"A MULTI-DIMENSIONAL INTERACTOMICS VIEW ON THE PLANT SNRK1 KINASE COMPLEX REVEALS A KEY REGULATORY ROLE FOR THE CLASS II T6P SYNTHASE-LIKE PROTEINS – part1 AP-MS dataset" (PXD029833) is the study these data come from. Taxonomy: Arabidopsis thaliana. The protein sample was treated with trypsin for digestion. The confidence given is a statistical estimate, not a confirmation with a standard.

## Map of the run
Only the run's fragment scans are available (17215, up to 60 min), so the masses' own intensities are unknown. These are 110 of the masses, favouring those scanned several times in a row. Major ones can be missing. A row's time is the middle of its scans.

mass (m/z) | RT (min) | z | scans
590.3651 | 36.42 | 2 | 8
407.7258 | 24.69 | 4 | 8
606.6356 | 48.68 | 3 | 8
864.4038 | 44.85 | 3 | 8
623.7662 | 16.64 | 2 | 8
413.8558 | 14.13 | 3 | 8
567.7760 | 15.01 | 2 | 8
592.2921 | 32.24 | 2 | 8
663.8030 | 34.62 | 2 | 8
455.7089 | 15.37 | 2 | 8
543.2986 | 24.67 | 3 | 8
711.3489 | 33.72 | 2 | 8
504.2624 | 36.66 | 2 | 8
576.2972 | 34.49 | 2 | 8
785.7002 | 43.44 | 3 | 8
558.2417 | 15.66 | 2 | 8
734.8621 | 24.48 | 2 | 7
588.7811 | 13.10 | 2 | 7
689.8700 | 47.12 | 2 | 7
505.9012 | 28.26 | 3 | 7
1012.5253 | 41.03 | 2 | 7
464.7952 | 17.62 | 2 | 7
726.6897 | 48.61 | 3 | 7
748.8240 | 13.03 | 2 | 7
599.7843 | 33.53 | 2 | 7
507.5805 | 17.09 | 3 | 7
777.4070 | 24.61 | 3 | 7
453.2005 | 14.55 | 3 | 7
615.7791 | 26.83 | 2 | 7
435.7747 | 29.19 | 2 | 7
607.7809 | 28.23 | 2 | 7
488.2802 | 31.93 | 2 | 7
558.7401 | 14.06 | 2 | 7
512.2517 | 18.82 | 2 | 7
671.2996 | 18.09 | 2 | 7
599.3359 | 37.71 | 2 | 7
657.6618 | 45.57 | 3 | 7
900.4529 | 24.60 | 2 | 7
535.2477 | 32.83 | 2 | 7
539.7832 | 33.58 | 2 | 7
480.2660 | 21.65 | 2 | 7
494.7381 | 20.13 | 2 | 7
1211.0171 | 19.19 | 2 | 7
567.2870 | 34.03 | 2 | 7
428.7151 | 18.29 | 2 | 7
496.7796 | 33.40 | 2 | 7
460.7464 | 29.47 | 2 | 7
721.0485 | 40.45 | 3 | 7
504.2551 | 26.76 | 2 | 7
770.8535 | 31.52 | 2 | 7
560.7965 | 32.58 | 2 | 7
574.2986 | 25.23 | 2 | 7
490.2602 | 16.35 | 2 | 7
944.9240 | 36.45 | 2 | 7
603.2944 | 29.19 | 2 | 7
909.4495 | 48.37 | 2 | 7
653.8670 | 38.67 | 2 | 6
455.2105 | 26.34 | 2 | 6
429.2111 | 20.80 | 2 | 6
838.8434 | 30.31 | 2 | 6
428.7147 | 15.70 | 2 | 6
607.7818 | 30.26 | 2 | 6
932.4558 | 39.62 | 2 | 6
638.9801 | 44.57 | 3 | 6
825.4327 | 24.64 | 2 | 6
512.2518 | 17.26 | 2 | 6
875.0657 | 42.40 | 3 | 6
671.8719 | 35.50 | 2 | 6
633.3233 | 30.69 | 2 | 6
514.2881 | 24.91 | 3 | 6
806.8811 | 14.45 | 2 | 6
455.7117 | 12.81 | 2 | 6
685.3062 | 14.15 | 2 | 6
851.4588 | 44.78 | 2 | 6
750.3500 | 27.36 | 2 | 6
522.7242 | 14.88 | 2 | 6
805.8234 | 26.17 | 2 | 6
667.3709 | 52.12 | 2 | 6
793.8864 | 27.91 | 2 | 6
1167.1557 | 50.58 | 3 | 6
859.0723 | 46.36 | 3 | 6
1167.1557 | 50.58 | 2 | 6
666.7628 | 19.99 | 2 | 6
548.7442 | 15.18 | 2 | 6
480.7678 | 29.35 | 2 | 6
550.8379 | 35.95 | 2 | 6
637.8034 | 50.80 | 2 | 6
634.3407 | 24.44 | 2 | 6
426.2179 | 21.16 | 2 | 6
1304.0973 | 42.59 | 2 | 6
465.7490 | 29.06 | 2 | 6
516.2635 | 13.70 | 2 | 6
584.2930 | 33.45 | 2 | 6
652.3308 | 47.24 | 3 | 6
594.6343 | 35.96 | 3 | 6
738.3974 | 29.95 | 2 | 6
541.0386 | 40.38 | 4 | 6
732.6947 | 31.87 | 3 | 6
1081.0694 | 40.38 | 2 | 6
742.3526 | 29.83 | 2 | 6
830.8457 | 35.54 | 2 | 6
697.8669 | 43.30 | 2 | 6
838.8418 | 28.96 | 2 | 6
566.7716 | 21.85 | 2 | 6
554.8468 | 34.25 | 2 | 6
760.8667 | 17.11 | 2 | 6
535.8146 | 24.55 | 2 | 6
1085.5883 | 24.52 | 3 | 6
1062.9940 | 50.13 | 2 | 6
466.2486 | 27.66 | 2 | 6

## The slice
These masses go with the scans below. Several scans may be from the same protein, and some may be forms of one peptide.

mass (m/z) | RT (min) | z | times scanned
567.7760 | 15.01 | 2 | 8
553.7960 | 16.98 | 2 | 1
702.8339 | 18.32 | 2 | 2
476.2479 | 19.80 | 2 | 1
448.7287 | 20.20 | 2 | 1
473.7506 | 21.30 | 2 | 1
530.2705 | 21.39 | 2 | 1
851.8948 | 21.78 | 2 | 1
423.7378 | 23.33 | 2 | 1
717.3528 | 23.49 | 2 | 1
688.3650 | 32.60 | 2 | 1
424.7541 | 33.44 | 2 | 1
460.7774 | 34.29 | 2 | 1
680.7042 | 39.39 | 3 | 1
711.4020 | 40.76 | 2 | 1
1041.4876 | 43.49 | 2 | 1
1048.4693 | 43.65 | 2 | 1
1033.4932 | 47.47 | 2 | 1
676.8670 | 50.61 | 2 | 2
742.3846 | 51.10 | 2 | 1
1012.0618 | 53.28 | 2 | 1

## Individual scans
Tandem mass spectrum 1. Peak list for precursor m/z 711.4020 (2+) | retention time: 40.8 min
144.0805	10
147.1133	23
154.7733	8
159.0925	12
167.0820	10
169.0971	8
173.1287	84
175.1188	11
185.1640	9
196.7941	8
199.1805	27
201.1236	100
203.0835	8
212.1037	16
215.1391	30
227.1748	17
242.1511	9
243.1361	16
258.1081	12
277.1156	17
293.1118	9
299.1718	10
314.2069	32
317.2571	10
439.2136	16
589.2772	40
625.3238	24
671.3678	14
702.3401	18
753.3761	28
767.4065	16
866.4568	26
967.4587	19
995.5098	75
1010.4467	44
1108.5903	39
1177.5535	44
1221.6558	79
Matched peaks: 147.1133 y1 +K, 439.2136 y3 +YE, 625.3238 y5 +SV, 753.3761 y6 +Q, 866.4568 y7 +L, 995.5098 y8 +E, 1108.5903 y9 +L, 1221.6558 y10 +L, 201.1236 b2 +TV, 314.2069 b3 +L, 173.1287 a2, 199.1805 int LL-CO, 215.1391 int LE-CO, 227.1748 int LL, 242.1511 int LQ, 243.1361 int LE, 293.1118 int YE
Match: TVLLELQSVYEK, 99%
Source protein: TOG domain-containing protein (C24_LOCUS22139, A0A5S9Y454)

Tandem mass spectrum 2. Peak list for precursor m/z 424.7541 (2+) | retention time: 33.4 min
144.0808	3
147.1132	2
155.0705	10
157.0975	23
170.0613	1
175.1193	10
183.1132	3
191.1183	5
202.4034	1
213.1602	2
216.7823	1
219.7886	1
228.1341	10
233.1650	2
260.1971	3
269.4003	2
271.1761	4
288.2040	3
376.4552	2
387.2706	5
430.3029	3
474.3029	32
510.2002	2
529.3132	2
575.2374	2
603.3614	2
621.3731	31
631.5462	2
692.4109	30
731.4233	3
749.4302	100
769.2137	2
Matched peaks: 175.1193 y1 +R, 288.2040 y2 +L, 387.2706 y3 +V, 474.3029 y4 +S, 621.3731 y5 +F, 692.4109 y6 +A, 749.4302 y7 +G, 157.0975 b2 +VG, 228.1341 b3 +A, 271.1761 y2-NH3, 603.3614 y5-H2O, 731.4233 y7-H2O, 213.1602 int VL
Match: VGAFSVLR, 99%
Source protein: Cullin-associated NEDD8-dissociated protein 1 (CAND1, Q8L5Y6)

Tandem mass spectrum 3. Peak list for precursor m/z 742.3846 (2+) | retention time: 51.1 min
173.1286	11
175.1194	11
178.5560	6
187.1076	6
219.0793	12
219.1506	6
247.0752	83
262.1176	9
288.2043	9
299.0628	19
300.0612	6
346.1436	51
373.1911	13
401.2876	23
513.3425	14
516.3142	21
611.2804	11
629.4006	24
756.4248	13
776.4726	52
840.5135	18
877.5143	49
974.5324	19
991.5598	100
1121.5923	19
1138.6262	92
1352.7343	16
Matched peaks: 175.1194 y1 +R, 288.2043 y2 +L, 401.2876 y3 +L, 516.3142 y4 +D, 629.4006 y5 +I, 776.4726 y6 +F, 877.5143 y7 +T, 991.5598 y8 +N, 1138.6262 y9 +F, 1352.7343 y11 +DV, 247.0752 b2 +MD, 346.1436 b3 +V, 974.5324 y8-NH3, 1121.5923 y9-NH3, 219.0793 a2, 262.1176 int FN
Match: MDVFNTFIDLLR, 99%
Source protein: Cullin-associated NEDD8-dissociated protein 1 (CAND1, Q8L5Y6)

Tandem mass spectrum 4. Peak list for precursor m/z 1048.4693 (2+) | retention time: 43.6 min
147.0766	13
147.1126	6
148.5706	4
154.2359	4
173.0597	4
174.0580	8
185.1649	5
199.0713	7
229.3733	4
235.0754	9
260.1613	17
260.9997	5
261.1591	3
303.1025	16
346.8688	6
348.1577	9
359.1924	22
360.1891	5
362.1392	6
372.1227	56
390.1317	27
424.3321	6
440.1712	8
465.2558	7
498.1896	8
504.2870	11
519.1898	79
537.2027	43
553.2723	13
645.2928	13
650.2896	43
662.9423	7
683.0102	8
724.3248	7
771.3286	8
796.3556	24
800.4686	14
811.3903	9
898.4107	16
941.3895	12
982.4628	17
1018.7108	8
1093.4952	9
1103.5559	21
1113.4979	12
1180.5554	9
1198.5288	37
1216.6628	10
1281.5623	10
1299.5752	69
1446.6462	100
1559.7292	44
Matched peaks: 147.1126 y1 +K, 359.1924 y3 +PD, 553.2723 y5 +GH, 796.3556 y7 +NE, 982.4628 y9 +SV, 1198.5288 y11 +SE, 1299.5752 y12 +T, 1446.6462 y13 +F, 1559.7292 y14 +L, 174.0580 b1 +(ac)-M, 303.1025 b2 +E, 390.1317 b3 +S, 537.2027 b4 +F, 650.2896 b5 +L, 898.4107 b7 +FT, 1093.4952 y10-H2O, 1281.5623 y12-H2O, 372.1227 b3-H2O, 519.1898 b4-H2O, 362.1392 a3, 261.1591 int FL
Match: (ac)-MESFLFTSESVNEGHPDK, 99%
Source protein: S-adenosylmethionine synthase 4 (METK4, Q9LUT2)

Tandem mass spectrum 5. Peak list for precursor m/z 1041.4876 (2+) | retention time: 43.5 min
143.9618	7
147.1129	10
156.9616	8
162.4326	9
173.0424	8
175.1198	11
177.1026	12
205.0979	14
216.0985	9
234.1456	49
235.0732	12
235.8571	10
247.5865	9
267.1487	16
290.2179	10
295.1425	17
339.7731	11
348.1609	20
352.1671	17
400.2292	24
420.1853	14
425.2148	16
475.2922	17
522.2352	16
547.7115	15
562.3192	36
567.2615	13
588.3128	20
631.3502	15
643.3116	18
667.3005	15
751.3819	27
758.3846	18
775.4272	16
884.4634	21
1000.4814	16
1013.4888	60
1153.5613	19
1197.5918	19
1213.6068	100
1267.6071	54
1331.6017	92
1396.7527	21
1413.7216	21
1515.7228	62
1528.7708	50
Matched peaks: 147.1129 y1 +K, 234.1456 y2 +S, 475.2922 y5 +AAV, 562.3192 y6 +S, 775.4272 y9 +GGV, 1331.6017 y13, 1515.7228 y15 +AI, 205.0979 b2 +GF, 420.1853 b4 +TN, 567.2615 b5 +F, 751.3819 b7 +AI, 1013.4888 b9 +DF, 1267.6071 y13-CH4SO, 177.1026 a2
Match: GFTNFAIDFM(ox)M(ox)GGVSAAVSK, 99%
Source protein: ADP,ATP carrier protein 2, mitochondrial (AAC2, P40941)

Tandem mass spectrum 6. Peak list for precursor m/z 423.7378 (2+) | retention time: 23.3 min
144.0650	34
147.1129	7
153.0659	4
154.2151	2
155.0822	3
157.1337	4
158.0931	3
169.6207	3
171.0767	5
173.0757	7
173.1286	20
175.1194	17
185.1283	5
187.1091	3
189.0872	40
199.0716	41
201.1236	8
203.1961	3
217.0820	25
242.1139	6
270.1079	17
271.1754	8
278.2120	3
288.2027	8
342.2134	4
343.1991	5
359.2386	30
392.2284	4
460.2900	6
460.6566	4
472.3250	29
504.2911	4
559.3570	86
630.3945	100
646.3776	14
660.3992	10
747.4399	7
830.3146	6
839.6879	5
Matched peaks: 175.1194 y1 +R, 288.2027 y2 +L, 359.2386 y3 +A, 472.3250 y4 +I, 559.3570 y5 +S, 630.3945 y6 +A, 217.0820 b2 +DT, 158.0931 y1-NH3, 271.1754 y2-NH3, 342.2134 y3-NH3, 199.0716 b2-H2O, 270.1079 b3-H2O, 189.0872 a2, 157.1337 int IA-CO, 173.1286 int SI-CO, 185.1283 int IA, 201.1236 int SI, 343.1991 int ASIA
Match: DTASIALR, 99%
Source protein: Cullin-associated NEDD8-dissociated protein 1 (CAND1, Q8L5Y6)

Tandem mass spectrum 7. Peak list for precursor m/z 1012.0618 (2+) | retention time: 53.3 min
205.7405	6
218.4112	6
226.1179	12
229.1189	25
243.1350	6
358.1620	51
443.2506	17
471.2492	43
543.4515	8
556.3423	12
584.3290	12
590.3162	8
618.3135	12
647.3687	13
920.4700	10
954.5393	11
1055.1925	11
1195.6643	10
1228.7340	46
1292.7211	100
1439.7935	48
Matched peaks: 954.5393 y8, 1195.6643 y10 +QI, 1292.7211 y11 +P, 1439.7935 y12 +F, 229.1189 b2 +LD, 358.1620 b3 +E, 471.2492 b4 +I, 584.3290 b5 +I, 1228.7340 y11-CH4SO, 443.2506 a4, 226.1179 int PQ, 243.1350 int EI
Match: LDEIIFPQISSFLM(ox)LIK, 90%
Source protein: Cullin-associated NEDD8-dissociated protein 1 (CAND1, Q8L5Y6)

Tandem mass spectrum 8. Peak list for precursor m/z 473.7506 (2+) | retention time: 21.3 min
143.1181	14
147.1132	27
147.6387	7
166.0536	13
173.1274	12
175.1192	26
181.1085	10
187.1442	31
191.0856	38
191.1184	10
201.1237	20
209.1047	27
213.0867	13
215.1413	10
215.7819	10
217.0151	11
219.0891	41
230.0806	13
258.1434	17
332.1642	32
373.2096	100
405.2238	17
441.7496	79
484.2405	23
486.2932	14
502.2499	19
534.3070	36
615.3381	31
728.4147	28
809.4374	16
Matched peaks: 147.1132 y1 +K, 373.2096 y3 +PE, 502.2499 y4 +E, 615.3381 y5 +I, 728.4147 y6 +L, 332.1642 b3 +M(ox)AL, 258.1434 y2-H2O, 484.2405 y4-H2O, 191.0856 a2, 441.7496 p-CH4SO++
Match: M(ox)ALIEPEK, 99%
Source protein: Cullin-associated NEDD8-dissociated protein 1 (CAND1, Q8L5Y6)

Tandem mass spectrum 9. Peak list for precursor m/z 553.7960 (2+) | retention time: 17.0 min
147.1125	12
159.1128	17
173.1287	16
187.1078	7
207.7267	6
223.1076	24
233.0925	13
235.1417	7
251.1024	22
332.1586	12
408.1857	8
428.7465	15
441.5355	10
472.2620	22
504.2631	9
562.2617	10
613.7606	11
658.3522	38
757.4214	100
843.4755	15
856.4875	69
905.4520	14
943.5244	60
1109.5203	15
Matched peaks: 147.1125 y1 +K, 658.3522 y5, 757.4214 y6 +V, 856.4875 y7 +V, 428.7465 y7++, 943.5244 y8 +S, 472.2620 y8++, 251.1024 b2 +YS, 233.0925 b2-H2O, 332.1586 b3-H2O, 223.1076 a2, 159.1128 int SV-CO, 187.1078 int SV
Match: YSVVERPEK, 99%
Source protein: Cullin-associated NEDD8-dissociated protein 1 (CAND1, Q8L5Y6)

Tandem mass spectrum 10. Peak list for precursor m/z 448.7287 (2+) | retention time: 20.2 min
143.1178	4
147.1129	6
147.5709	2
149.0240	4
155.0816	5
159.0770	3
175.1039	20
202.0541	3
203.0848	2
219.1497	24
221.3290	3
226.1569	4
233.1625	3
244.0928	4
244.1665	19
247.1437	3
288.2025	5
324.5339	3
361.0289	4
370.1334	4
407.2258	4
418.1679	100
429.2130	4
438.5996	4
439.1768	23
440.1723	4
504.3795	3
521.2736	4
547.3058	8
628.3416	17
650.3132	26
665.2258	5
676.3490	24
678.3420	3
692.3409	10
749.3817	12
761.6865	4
Matched peaks: 147.1129 y1 +K, 244.1665 y2 +P, 407.2258 y3 +Y, 521.2736 y4 +N, 650.3132 y5 +E, 749.3817 y6 +V, 247.1437 b2 +FV, 226.1569 y2-H2O, 219.1497 a2
Match: FVENYPK, 99%
Source protein: 4-coumarate--CoA ligase-like 2 (4CLL2, Q84P25)

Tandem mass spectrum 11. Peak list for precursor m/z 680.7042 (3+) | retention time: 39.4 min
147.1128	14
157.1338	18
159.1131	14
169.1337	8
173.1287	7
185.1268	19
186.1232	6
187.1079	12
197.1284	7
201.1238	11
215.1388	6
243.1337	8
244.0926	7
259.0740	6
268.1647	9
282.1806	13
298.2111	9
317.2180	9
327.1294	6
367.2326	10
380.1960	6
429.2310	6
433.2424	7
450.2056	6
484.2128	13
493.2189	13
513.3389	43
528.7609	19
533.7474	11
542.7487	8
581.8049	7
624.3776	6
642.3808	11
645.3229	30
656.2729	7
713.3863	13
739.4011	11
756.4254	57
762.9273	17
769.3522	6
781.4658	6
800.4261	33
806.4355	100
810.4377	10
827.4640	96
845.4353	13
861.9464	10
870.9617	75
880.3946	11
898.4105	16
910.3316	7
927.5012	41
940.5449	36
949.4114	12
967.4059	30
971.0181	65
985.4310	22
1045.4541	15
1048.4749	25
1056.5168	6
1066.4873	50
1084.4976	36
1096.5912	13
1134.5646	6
Matched peaks: 147.1128 y1 +K, 433.2424 y4 +NTA, 645.3229 y6 +PD, 845.4353 y8 +SL, 713.3863 y13++, 762.9273 y14++ +V, 806.4355 y15++ +S, 870.9617 y16++ +E, 927.5012 y17++ +L, 971.0181 y18++ +S, 187.1079 b2 +VS, 429.2310 b4 +LE, 201.1238 y2-NH3, 861.9464 y16-H2O++, 282.1806 b3-H2O, 159.1131 a2, 327.1294 int PDN
Match: VSLESVIRPVDSLPDNTAK, 99%
Source protein: Amine oxidase (AT9943_LOCUS9240, A0A7G2EJF8)

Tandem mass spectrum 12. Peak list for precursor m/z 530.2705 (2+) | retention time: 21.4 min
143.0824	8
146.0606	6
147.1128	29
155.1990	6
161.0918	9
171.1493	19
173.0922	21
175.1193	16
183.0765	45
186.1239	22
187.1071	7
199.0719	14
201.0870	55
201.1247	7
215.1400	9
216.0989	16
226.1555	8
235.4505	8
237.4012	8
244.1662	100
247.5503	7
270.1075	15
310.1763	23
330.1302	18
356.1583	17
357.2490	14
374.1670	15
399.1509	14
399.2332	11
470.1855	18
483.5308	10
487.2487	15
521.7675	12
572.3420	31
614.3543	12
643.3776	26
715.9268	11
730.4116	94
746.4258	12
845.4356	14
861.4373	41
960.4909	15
Matched peaks: 147.1128 y1 +K, 244.1662 y2 +P, 357.2490 y3 +I, 572.3420 y5 +SQ, 643.3776 y6 +A, 730.4116 y7 +S, 201.0870 b2 +(ac)-SA, 330.1302 b3 +E, 226.1555 y2-H2O, 183.0765 b2-H2O, 399.1509 b4-H2O, 470.1855 b5-H2O, 173.0922 a2, 216.0989 int SQ, 374.1670 int SASQ
Match: (ac)-SAESASQIPK, 99%
Source protein: PITH domain-containing protein At3g04780 (At3g04780, Q9SQZ9)

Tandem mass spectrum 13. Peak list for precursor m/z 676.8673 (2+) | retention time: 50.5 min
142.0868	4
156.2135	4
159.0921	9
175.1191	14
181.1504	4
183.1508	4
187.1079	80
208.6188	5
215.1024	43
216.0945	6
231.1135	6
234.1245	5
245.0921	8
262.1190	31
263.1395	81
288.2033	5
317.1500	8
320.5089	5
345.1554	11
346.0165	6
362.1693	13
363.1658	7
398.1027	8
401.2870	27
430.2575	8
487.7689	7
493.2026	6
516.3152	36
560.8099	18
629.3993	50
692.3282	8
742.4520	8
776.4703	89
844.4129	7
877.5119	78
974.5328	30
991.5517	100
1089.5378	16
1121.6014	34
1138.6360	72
Against scan 3, the neutral mass is about 131.03 Da lighter. Shared peaks include that scan's y2, y3, y4, y5, y6, y7, y8 and y9. Shifted by that mass: that scan's b3 to 215.1024 (b2 here).
Matched peaks: 175.1191 y1 +R, 288.2033 y2 +L, 401.2870 y3 +L, 516.3152 y4 +D, 629.3993 y5 +I, 776.4703 y6 +F, 877.5119 y7 +T, 991.5517 y8 +N, 1138.6360 y9 +F, 215.1024 b2 +DV, 362.1693 b3 +F, 430.2575 y7-H2O++, 974.5328 y8-NH3, 487.7689 y8-NH3++, 1121.6014 y9-NH3, 560.8099 y9-H2O++, 187.1079 a2, 234.1245 int FN-CO, 262.1190 int FN, 345.1554 int FNT-H2O, 363.1658 int FNT
Match: DVFNTFIDLLR, 99%
Source protein: Cullin-associated NEDD8-dissociated protein 1 (CAND1, Q8L5Y6)

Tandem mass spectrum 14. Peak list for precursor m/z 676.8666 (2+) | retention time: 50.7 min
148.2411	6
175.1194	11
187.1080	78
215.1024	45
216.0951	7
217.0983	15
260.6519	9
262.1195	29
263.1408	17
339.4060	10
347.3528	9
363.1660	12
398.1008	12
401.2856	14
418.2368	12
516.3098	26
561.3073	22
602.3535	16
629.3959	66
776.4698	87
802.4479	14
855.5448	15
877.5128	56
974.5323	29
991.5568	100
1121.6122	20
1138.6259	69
Same precursor as scan 13 and at about the same time. Shared peaks include that scan's y1, y3, y4, y5, y6, y7, y8 and y9.
Matched peaks: 175.1194 y1 +R, 401.2856 y3 +LL, 516.3098 y4 +D, 629.3959 y5 +I, 776.4698 y6 +F, 877.5128 y7 +T, 991.5568 y8 +N, 1138.6259 y9 +F, 215.1024 b2 +DV, 974.5323 y8-NH3, 1121.6122 y9-NH3, 561.3073 y9-NH3++, 187.1080 a2, 262.1195 int FN, 363.1660 int FNT
Match: DVFNTFIDLLR, 99%
Source protein: Cullin-associated NEDD8-dissociated protein 1 (CAND1, Q8L5Y6)

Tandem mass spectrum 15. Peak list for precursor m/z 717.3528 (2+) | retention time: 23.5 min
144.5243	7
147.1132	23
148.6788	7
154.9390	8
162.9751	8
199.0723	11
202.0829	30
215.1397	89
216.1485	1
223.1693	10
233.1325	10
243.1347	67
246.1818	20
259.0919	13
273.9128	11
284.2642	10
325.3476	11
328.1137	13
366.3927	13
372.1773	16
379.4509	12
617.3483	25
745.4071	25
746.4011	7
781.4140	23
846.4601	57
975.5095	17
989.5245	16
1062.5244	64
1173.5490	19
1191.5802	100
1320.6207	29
Matched peaks: 147.1132 y1 +K, 246.1818 y2 +V, 617.3483 y5 +EEI, 745.4071 y6 +Q, 846.4601 y7 +T, 975.5095 y8 +E, 1062.5244 y9 +S, 1191.5802 y10 +E, 1320.6207 y11 +E, 243.1347 b2 +LE, 372.1773 b3 +E, 215.1397 a2, 259.0919 int EE
Match: LEESETQEEIVK, 99%
Source protein: F10B6.11 (Q9LQV9)

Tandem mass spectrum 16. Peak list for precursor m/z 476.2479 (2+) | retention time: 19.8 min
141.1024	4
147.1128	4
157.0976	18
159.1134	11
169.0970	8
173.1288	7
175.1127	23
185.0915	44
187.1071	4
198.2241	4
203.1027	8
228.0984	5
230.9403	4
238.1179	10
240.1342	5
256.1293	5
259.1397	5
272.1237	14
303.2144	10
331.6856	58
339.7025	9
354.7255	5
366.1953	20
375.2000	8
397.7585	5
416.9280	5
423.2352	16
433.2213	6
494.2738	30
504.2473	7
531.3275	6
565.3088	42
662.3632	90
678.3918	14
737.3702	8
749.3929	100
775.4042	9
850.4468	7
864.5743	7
Matched peaks: 423.2352 y3 +FTR, 494.2738 y4 +A, 565.3088 y5 +A, 662.3632 y6 +P, 331.6856 y6++, 749.3929 y7 +S, 375.2000 y7++, 850.4468 y8 +T, 203.1027 b2 +TT, 259.1397 y2-NH3, 366.1953 y7-H2O++, 185.0915 b2-H2O, 272.1237 b3-H2O, 141.1024 int PA-CO, 169.0970 int PA, 238.1179 int SPA-H2O, 240.1342 int PAA, 256.1293 int SPA
Match: TTSPAAFTR, 99%
Source protein: Cullin-associated NEDD8-dissociated protein 1 (CAND1, Q8L5Y6)

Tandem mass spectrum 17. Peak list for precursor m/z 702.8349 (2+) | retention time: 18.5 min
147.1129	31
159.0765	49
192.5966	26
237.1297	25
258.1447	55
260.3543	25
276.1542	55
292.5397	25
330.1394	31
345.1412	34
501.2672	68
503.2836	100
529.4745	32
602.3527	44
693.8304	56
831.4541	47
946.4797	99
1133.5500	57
Matched peaks: 147.1129 y1 +K, 276.1542 y2 +E, 503.2836 y4 +NI, 602.3527 y5 +V, 831.4541 y7 +TQ, 946.4797 y8 +D, 159.0765 b2 +SA, 330.1394 b4 +NG, 258.1447 y2-H2O, 693.8304 p-H2O++, 345.1412 int DTQ
Match: SANGEDTQVNIEK, 99%
Source protein: hypothetical protein (AT9943_LOCUS7250, A0A7G2E9S6)

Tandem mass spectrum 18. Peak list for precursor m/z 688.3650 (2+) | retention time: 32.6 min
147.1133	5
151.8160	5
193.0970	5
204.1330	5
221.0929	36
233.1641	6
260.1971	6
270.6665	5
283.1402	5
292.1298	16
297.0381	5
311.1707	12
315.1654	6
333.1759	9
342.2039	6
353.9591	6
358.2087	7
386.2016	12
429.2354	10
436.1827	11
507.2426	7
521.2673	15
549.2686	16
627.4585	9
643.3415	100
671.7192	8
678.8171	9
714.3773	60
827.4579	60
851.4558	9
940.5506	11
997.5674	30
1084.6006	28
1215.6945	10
Matched peaks: 147.1133 y1 +K, 204.1330 y2 +G, 333.1759 y3 +E, 643.3415 y6 +PNV, 714.3773 y7 +A, 827.4579 y8 +L, 940.5506 y9 +L, 997.5674 y10 +G, 1084.6006 y11 +S, 221.0929 b2 +YG, 292.1298 b3 +A, 436.1827 b5 +SG, 549.2686 b6 +L, 315.1654 y3-H2O, 193.0970 a2, 283.1402 int APN, 311.1707 int PNV
Match: YGASGLLAPNVEGK, 99%
Source protein: 4-coumarate--CoA ligase-like 2 (4CLL2, Q84P25)

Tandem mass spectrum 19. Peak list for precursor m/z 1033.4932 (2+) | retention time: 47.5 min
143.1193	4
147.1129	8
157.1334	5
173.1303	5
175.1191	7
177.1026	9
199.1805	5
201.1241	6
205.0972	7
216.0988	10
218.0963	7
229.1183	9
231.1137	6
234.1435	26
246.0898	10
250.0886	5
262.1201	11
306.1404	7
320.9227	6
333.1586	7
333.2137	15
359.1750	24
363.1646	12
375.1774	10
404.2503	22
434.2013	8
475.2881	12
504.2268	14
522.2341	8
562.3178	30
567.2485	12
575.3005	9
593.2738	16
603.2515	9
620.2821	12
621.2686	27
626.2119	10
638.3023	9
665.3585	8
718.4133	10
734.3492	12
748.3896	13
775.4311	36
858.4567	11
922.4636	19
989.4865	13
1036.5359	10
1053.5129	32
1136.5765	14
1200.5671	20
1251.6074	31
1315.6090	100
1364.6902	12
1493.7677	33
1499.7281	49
Relative to scan 5, this peptide measures about 15.99 Da lighter. Recurring here: that scan's b2, b5, y1, y2, y5, y6 and y9. Shifted by that mass: that scan's y13 to 1315.6090, y15 to 1499.7281.
Matched peaks: 147.1129 y1 +K, 234.1435 y2 +S, 333.2137 y3 +V, 404.2503 y4 +A, 475.2881 y5 +A, 562.3178 y6 +S, 718.4133 y8 +GV, 775.4311 y9 +G, 922.4636 y10 +M(ox), 1053.5129 y11 +M, 1200.5671 y12 +F, 1315.6090 y13 +D, 1499.7281 y15 +AI, 205.0972 b2 +GF, 306.1404 b3 +T, 567.2485 b5 +NF, 638.3023 b6 +A, 1136.5765 y12-CH4SO, 1251.6074 y13-CH4SO, 1364.6902 y14-CH4SO, 620.2821 b6-H2O, 621.2686 b6-NH3, 734.3492 b7-NH3, 177.1026 a2, 201.1241 int ID-CO, 216.0988 int TN, 229.1183 int ID, 262.1201 int NF, 333.1586 int NFA, 363.1646 int FTN, 434.2013 int TNFA
Match: GFTNFAIDFMM(ox)GGVSAAVSK, 95%
Source protein: ADP,ATP carrier protein 2, mitochondrial (AAC2, P40941)

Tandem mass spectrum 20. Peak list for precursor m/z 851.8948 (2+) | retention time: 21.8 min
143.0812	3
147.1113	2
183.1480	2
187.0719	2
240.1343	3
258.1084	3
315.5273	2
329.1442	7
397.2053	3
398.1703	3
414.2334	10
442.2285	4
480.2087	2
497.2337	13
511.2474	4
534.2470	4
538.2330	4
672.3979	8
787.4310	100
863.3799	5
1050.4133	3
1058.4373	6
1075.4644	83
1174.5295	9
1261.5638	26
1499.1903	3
Matched peaks: 147.1113 y1 +K, 534.2470 y5, 863.3799 y8 +NSQ, 1075.4644 y10 +PD, 538.2330 y10++, 1174.5295 y11 +V, 1261.5638 y12 +S, 143.0812 b2 +AA, 329.1442 b4 +EG, 442.2285 b5 +I, 1058.4373 y10-NH3, 511.2474 b6-H2O, 414.2334 a5, 187.0719 int EG, 258.1084 int AEG
Match: AAEGISVPDNSQGQSDK, 99%
Source protein: hypothetical protein (AT9943_LOCUS7311, A0A7G2E7Z7)

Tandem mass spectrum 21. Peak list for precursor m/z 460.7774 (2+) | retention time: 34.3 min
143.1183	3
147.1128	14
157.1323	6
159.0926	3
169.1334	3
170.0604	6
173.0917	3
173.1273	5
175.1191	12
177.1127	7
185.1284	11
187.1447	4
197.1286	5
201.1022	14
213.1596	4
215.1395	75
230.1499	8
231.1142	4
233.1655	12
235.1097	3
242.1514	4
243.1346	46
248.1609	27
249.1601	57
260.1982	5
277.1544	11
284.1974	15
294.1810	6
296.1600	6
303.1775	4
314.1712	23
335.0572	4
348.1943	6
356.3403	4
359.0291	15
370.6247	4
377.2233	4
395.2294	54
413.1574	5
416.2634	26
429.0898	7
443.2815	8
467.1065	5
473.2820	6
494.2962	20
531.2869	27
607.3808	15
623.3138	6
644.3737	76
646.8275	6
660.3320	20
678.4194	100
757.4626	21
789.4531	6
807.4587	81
Matched peaks: 147.1128 y1 +K, 248.1609 y2 +T, 395.2294 y3 +F, 494.2962 y4 +V, 607.3808 y5 +L, 678.4194 y6 +A, 807.4587 y7 +E, 243.1346 b2 +IE, 314.1712 b3 +A, 230.1499 y2-H2O, 789.4531 y7-H2O, 296.1600 b3-H2O, 215.1395 a2, 157.1323 int AL-CO, 185.1284 int AL, 213.1596 int LV, 284.1974 int ALV, 348.1943 int VFT
Match: IEALVFTK, 99%
Source protein: Cullin-associated NEDD8-dissociated protein 1 (CAND1, Q8L5Y6)

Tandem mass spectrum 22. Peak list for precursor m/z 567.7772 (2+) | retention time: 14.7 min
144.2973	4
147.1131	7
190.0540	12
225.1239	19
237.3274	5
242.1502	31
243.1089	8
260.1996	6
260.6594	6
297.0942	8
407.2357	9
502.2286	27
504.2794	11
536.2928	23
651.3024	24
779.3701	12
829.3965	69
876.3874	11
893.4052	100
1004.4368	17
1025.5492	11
Matched peaks: 147.1131 y1 +K, 260.1996 y2 +L, 407.2357 y3 +M(ox), 651.3024 y5 +DE, 893.4052 y7 +NQ, 242.1502 b2 +IQ, 1004.4368 y8-NH3, 502.2286 y8-H2O++, 225.1239 b2-NH3, 243.1089 int QN
Match: IQNQDEM(ox)LK, 50%; or IQNQDEM(ox)IK, 50%
The sequence fits with Ile and with Leu.
Source protein: ADP,ATP carrier protein 2, mitochondrial (AAC2, P40941) (or a close relative)

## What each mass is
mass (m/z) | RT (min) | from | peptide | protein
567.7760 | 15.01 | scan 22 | IQNQDEM(ox)LK (I or L uncertain) | AAC2 (or a close relative)
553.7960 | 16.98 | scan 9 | YSVVERPEK | CAND1
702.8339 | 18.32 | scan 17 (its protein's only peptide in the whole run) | SANGEDTQVNIEK | hypothetical protein (A0A7G2E9S6) (rests on one peptide)
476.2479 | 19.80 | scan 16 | TTSPAAFTR | CAND1
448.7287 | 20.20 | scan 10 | FVENYPK | 4CLL2
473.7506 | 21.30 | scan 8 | M(ox)ALIEPEK | CAND1
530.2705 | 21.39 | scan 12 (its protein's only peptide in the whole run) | (ac)-SAESASQIPK | At3g04780 (rests on one peptide)
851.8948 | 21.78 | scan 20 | AAEGISVPDNSQGQSDK | hypothetical protein (A0A7G2E7Z7)
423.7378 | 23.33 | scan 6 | DTASIALR | CAND1
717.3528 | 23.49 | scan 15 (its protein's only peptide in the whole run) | LEESETQEEIVK | F10B6.11 (Q9LQV9) (rests on one peptide)
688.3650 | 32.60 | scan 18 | YGASGLLAPNVEGK | 4CLL2
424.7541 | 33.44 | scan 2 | VGAFSVLR | CAND1
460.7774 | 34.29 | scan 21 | IEALVFTK | CAND1
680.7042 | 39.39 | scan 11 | VSLESVIRPVDSLPDNTAK | Amine oxidase (A0A7G2EJF8)
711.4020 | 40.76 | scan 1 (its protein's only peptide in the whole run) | TVLLELQSVYEK | TOG domain-containing protein (A0A5S9Y454) (rests on one peptide)
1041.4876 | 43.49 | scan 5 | GFTNFAIDFM(ox)M(ox)GGVSAAVSK | AAC2
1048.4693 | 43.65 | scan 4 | (ac)-MESFLFTSESVNEGHPDK | METK4
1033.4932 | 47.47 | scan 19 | GFTNFAIDFMM(ox)GGVSAAVSK | AAC2
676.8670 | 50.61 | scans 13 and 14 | DVFNTFIDLLR | CAND1
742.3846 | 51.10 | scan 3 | MDVFNTFIDLLR | CAND1
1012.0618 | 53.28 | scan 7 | LDEIIFPQISSFLM(ox)LIK | CAND1

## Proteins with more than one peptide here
- Scans 2, 3, 6, 7, 8, 9, 13, 14, 16 and 21: 9 peptides of Cullin-associated NEDD8-dissociated protein 1 (CAND1, Q8L5Y6). These scans cover residues 104-111, 389-400, 445-452, 488-495, 958-965, 974-982 and 991-1016 of its 1219 residues.
- Scans 5, 19 and 22: 2 peptides of ADP,ATP carrier protein 2, mitochondrial (AAC2, P40941). These scans cover residues 80-99 and 112-120 of its 385 residues. 1 of the peptides could also come from a close relative.
- Scans 10 and 18: 2 peptides of 4-coumarate--CoA ligase-like 2 (4CLL2, Q84P25). These scans cover residues 348-354 and 382-395 of its 565 residues.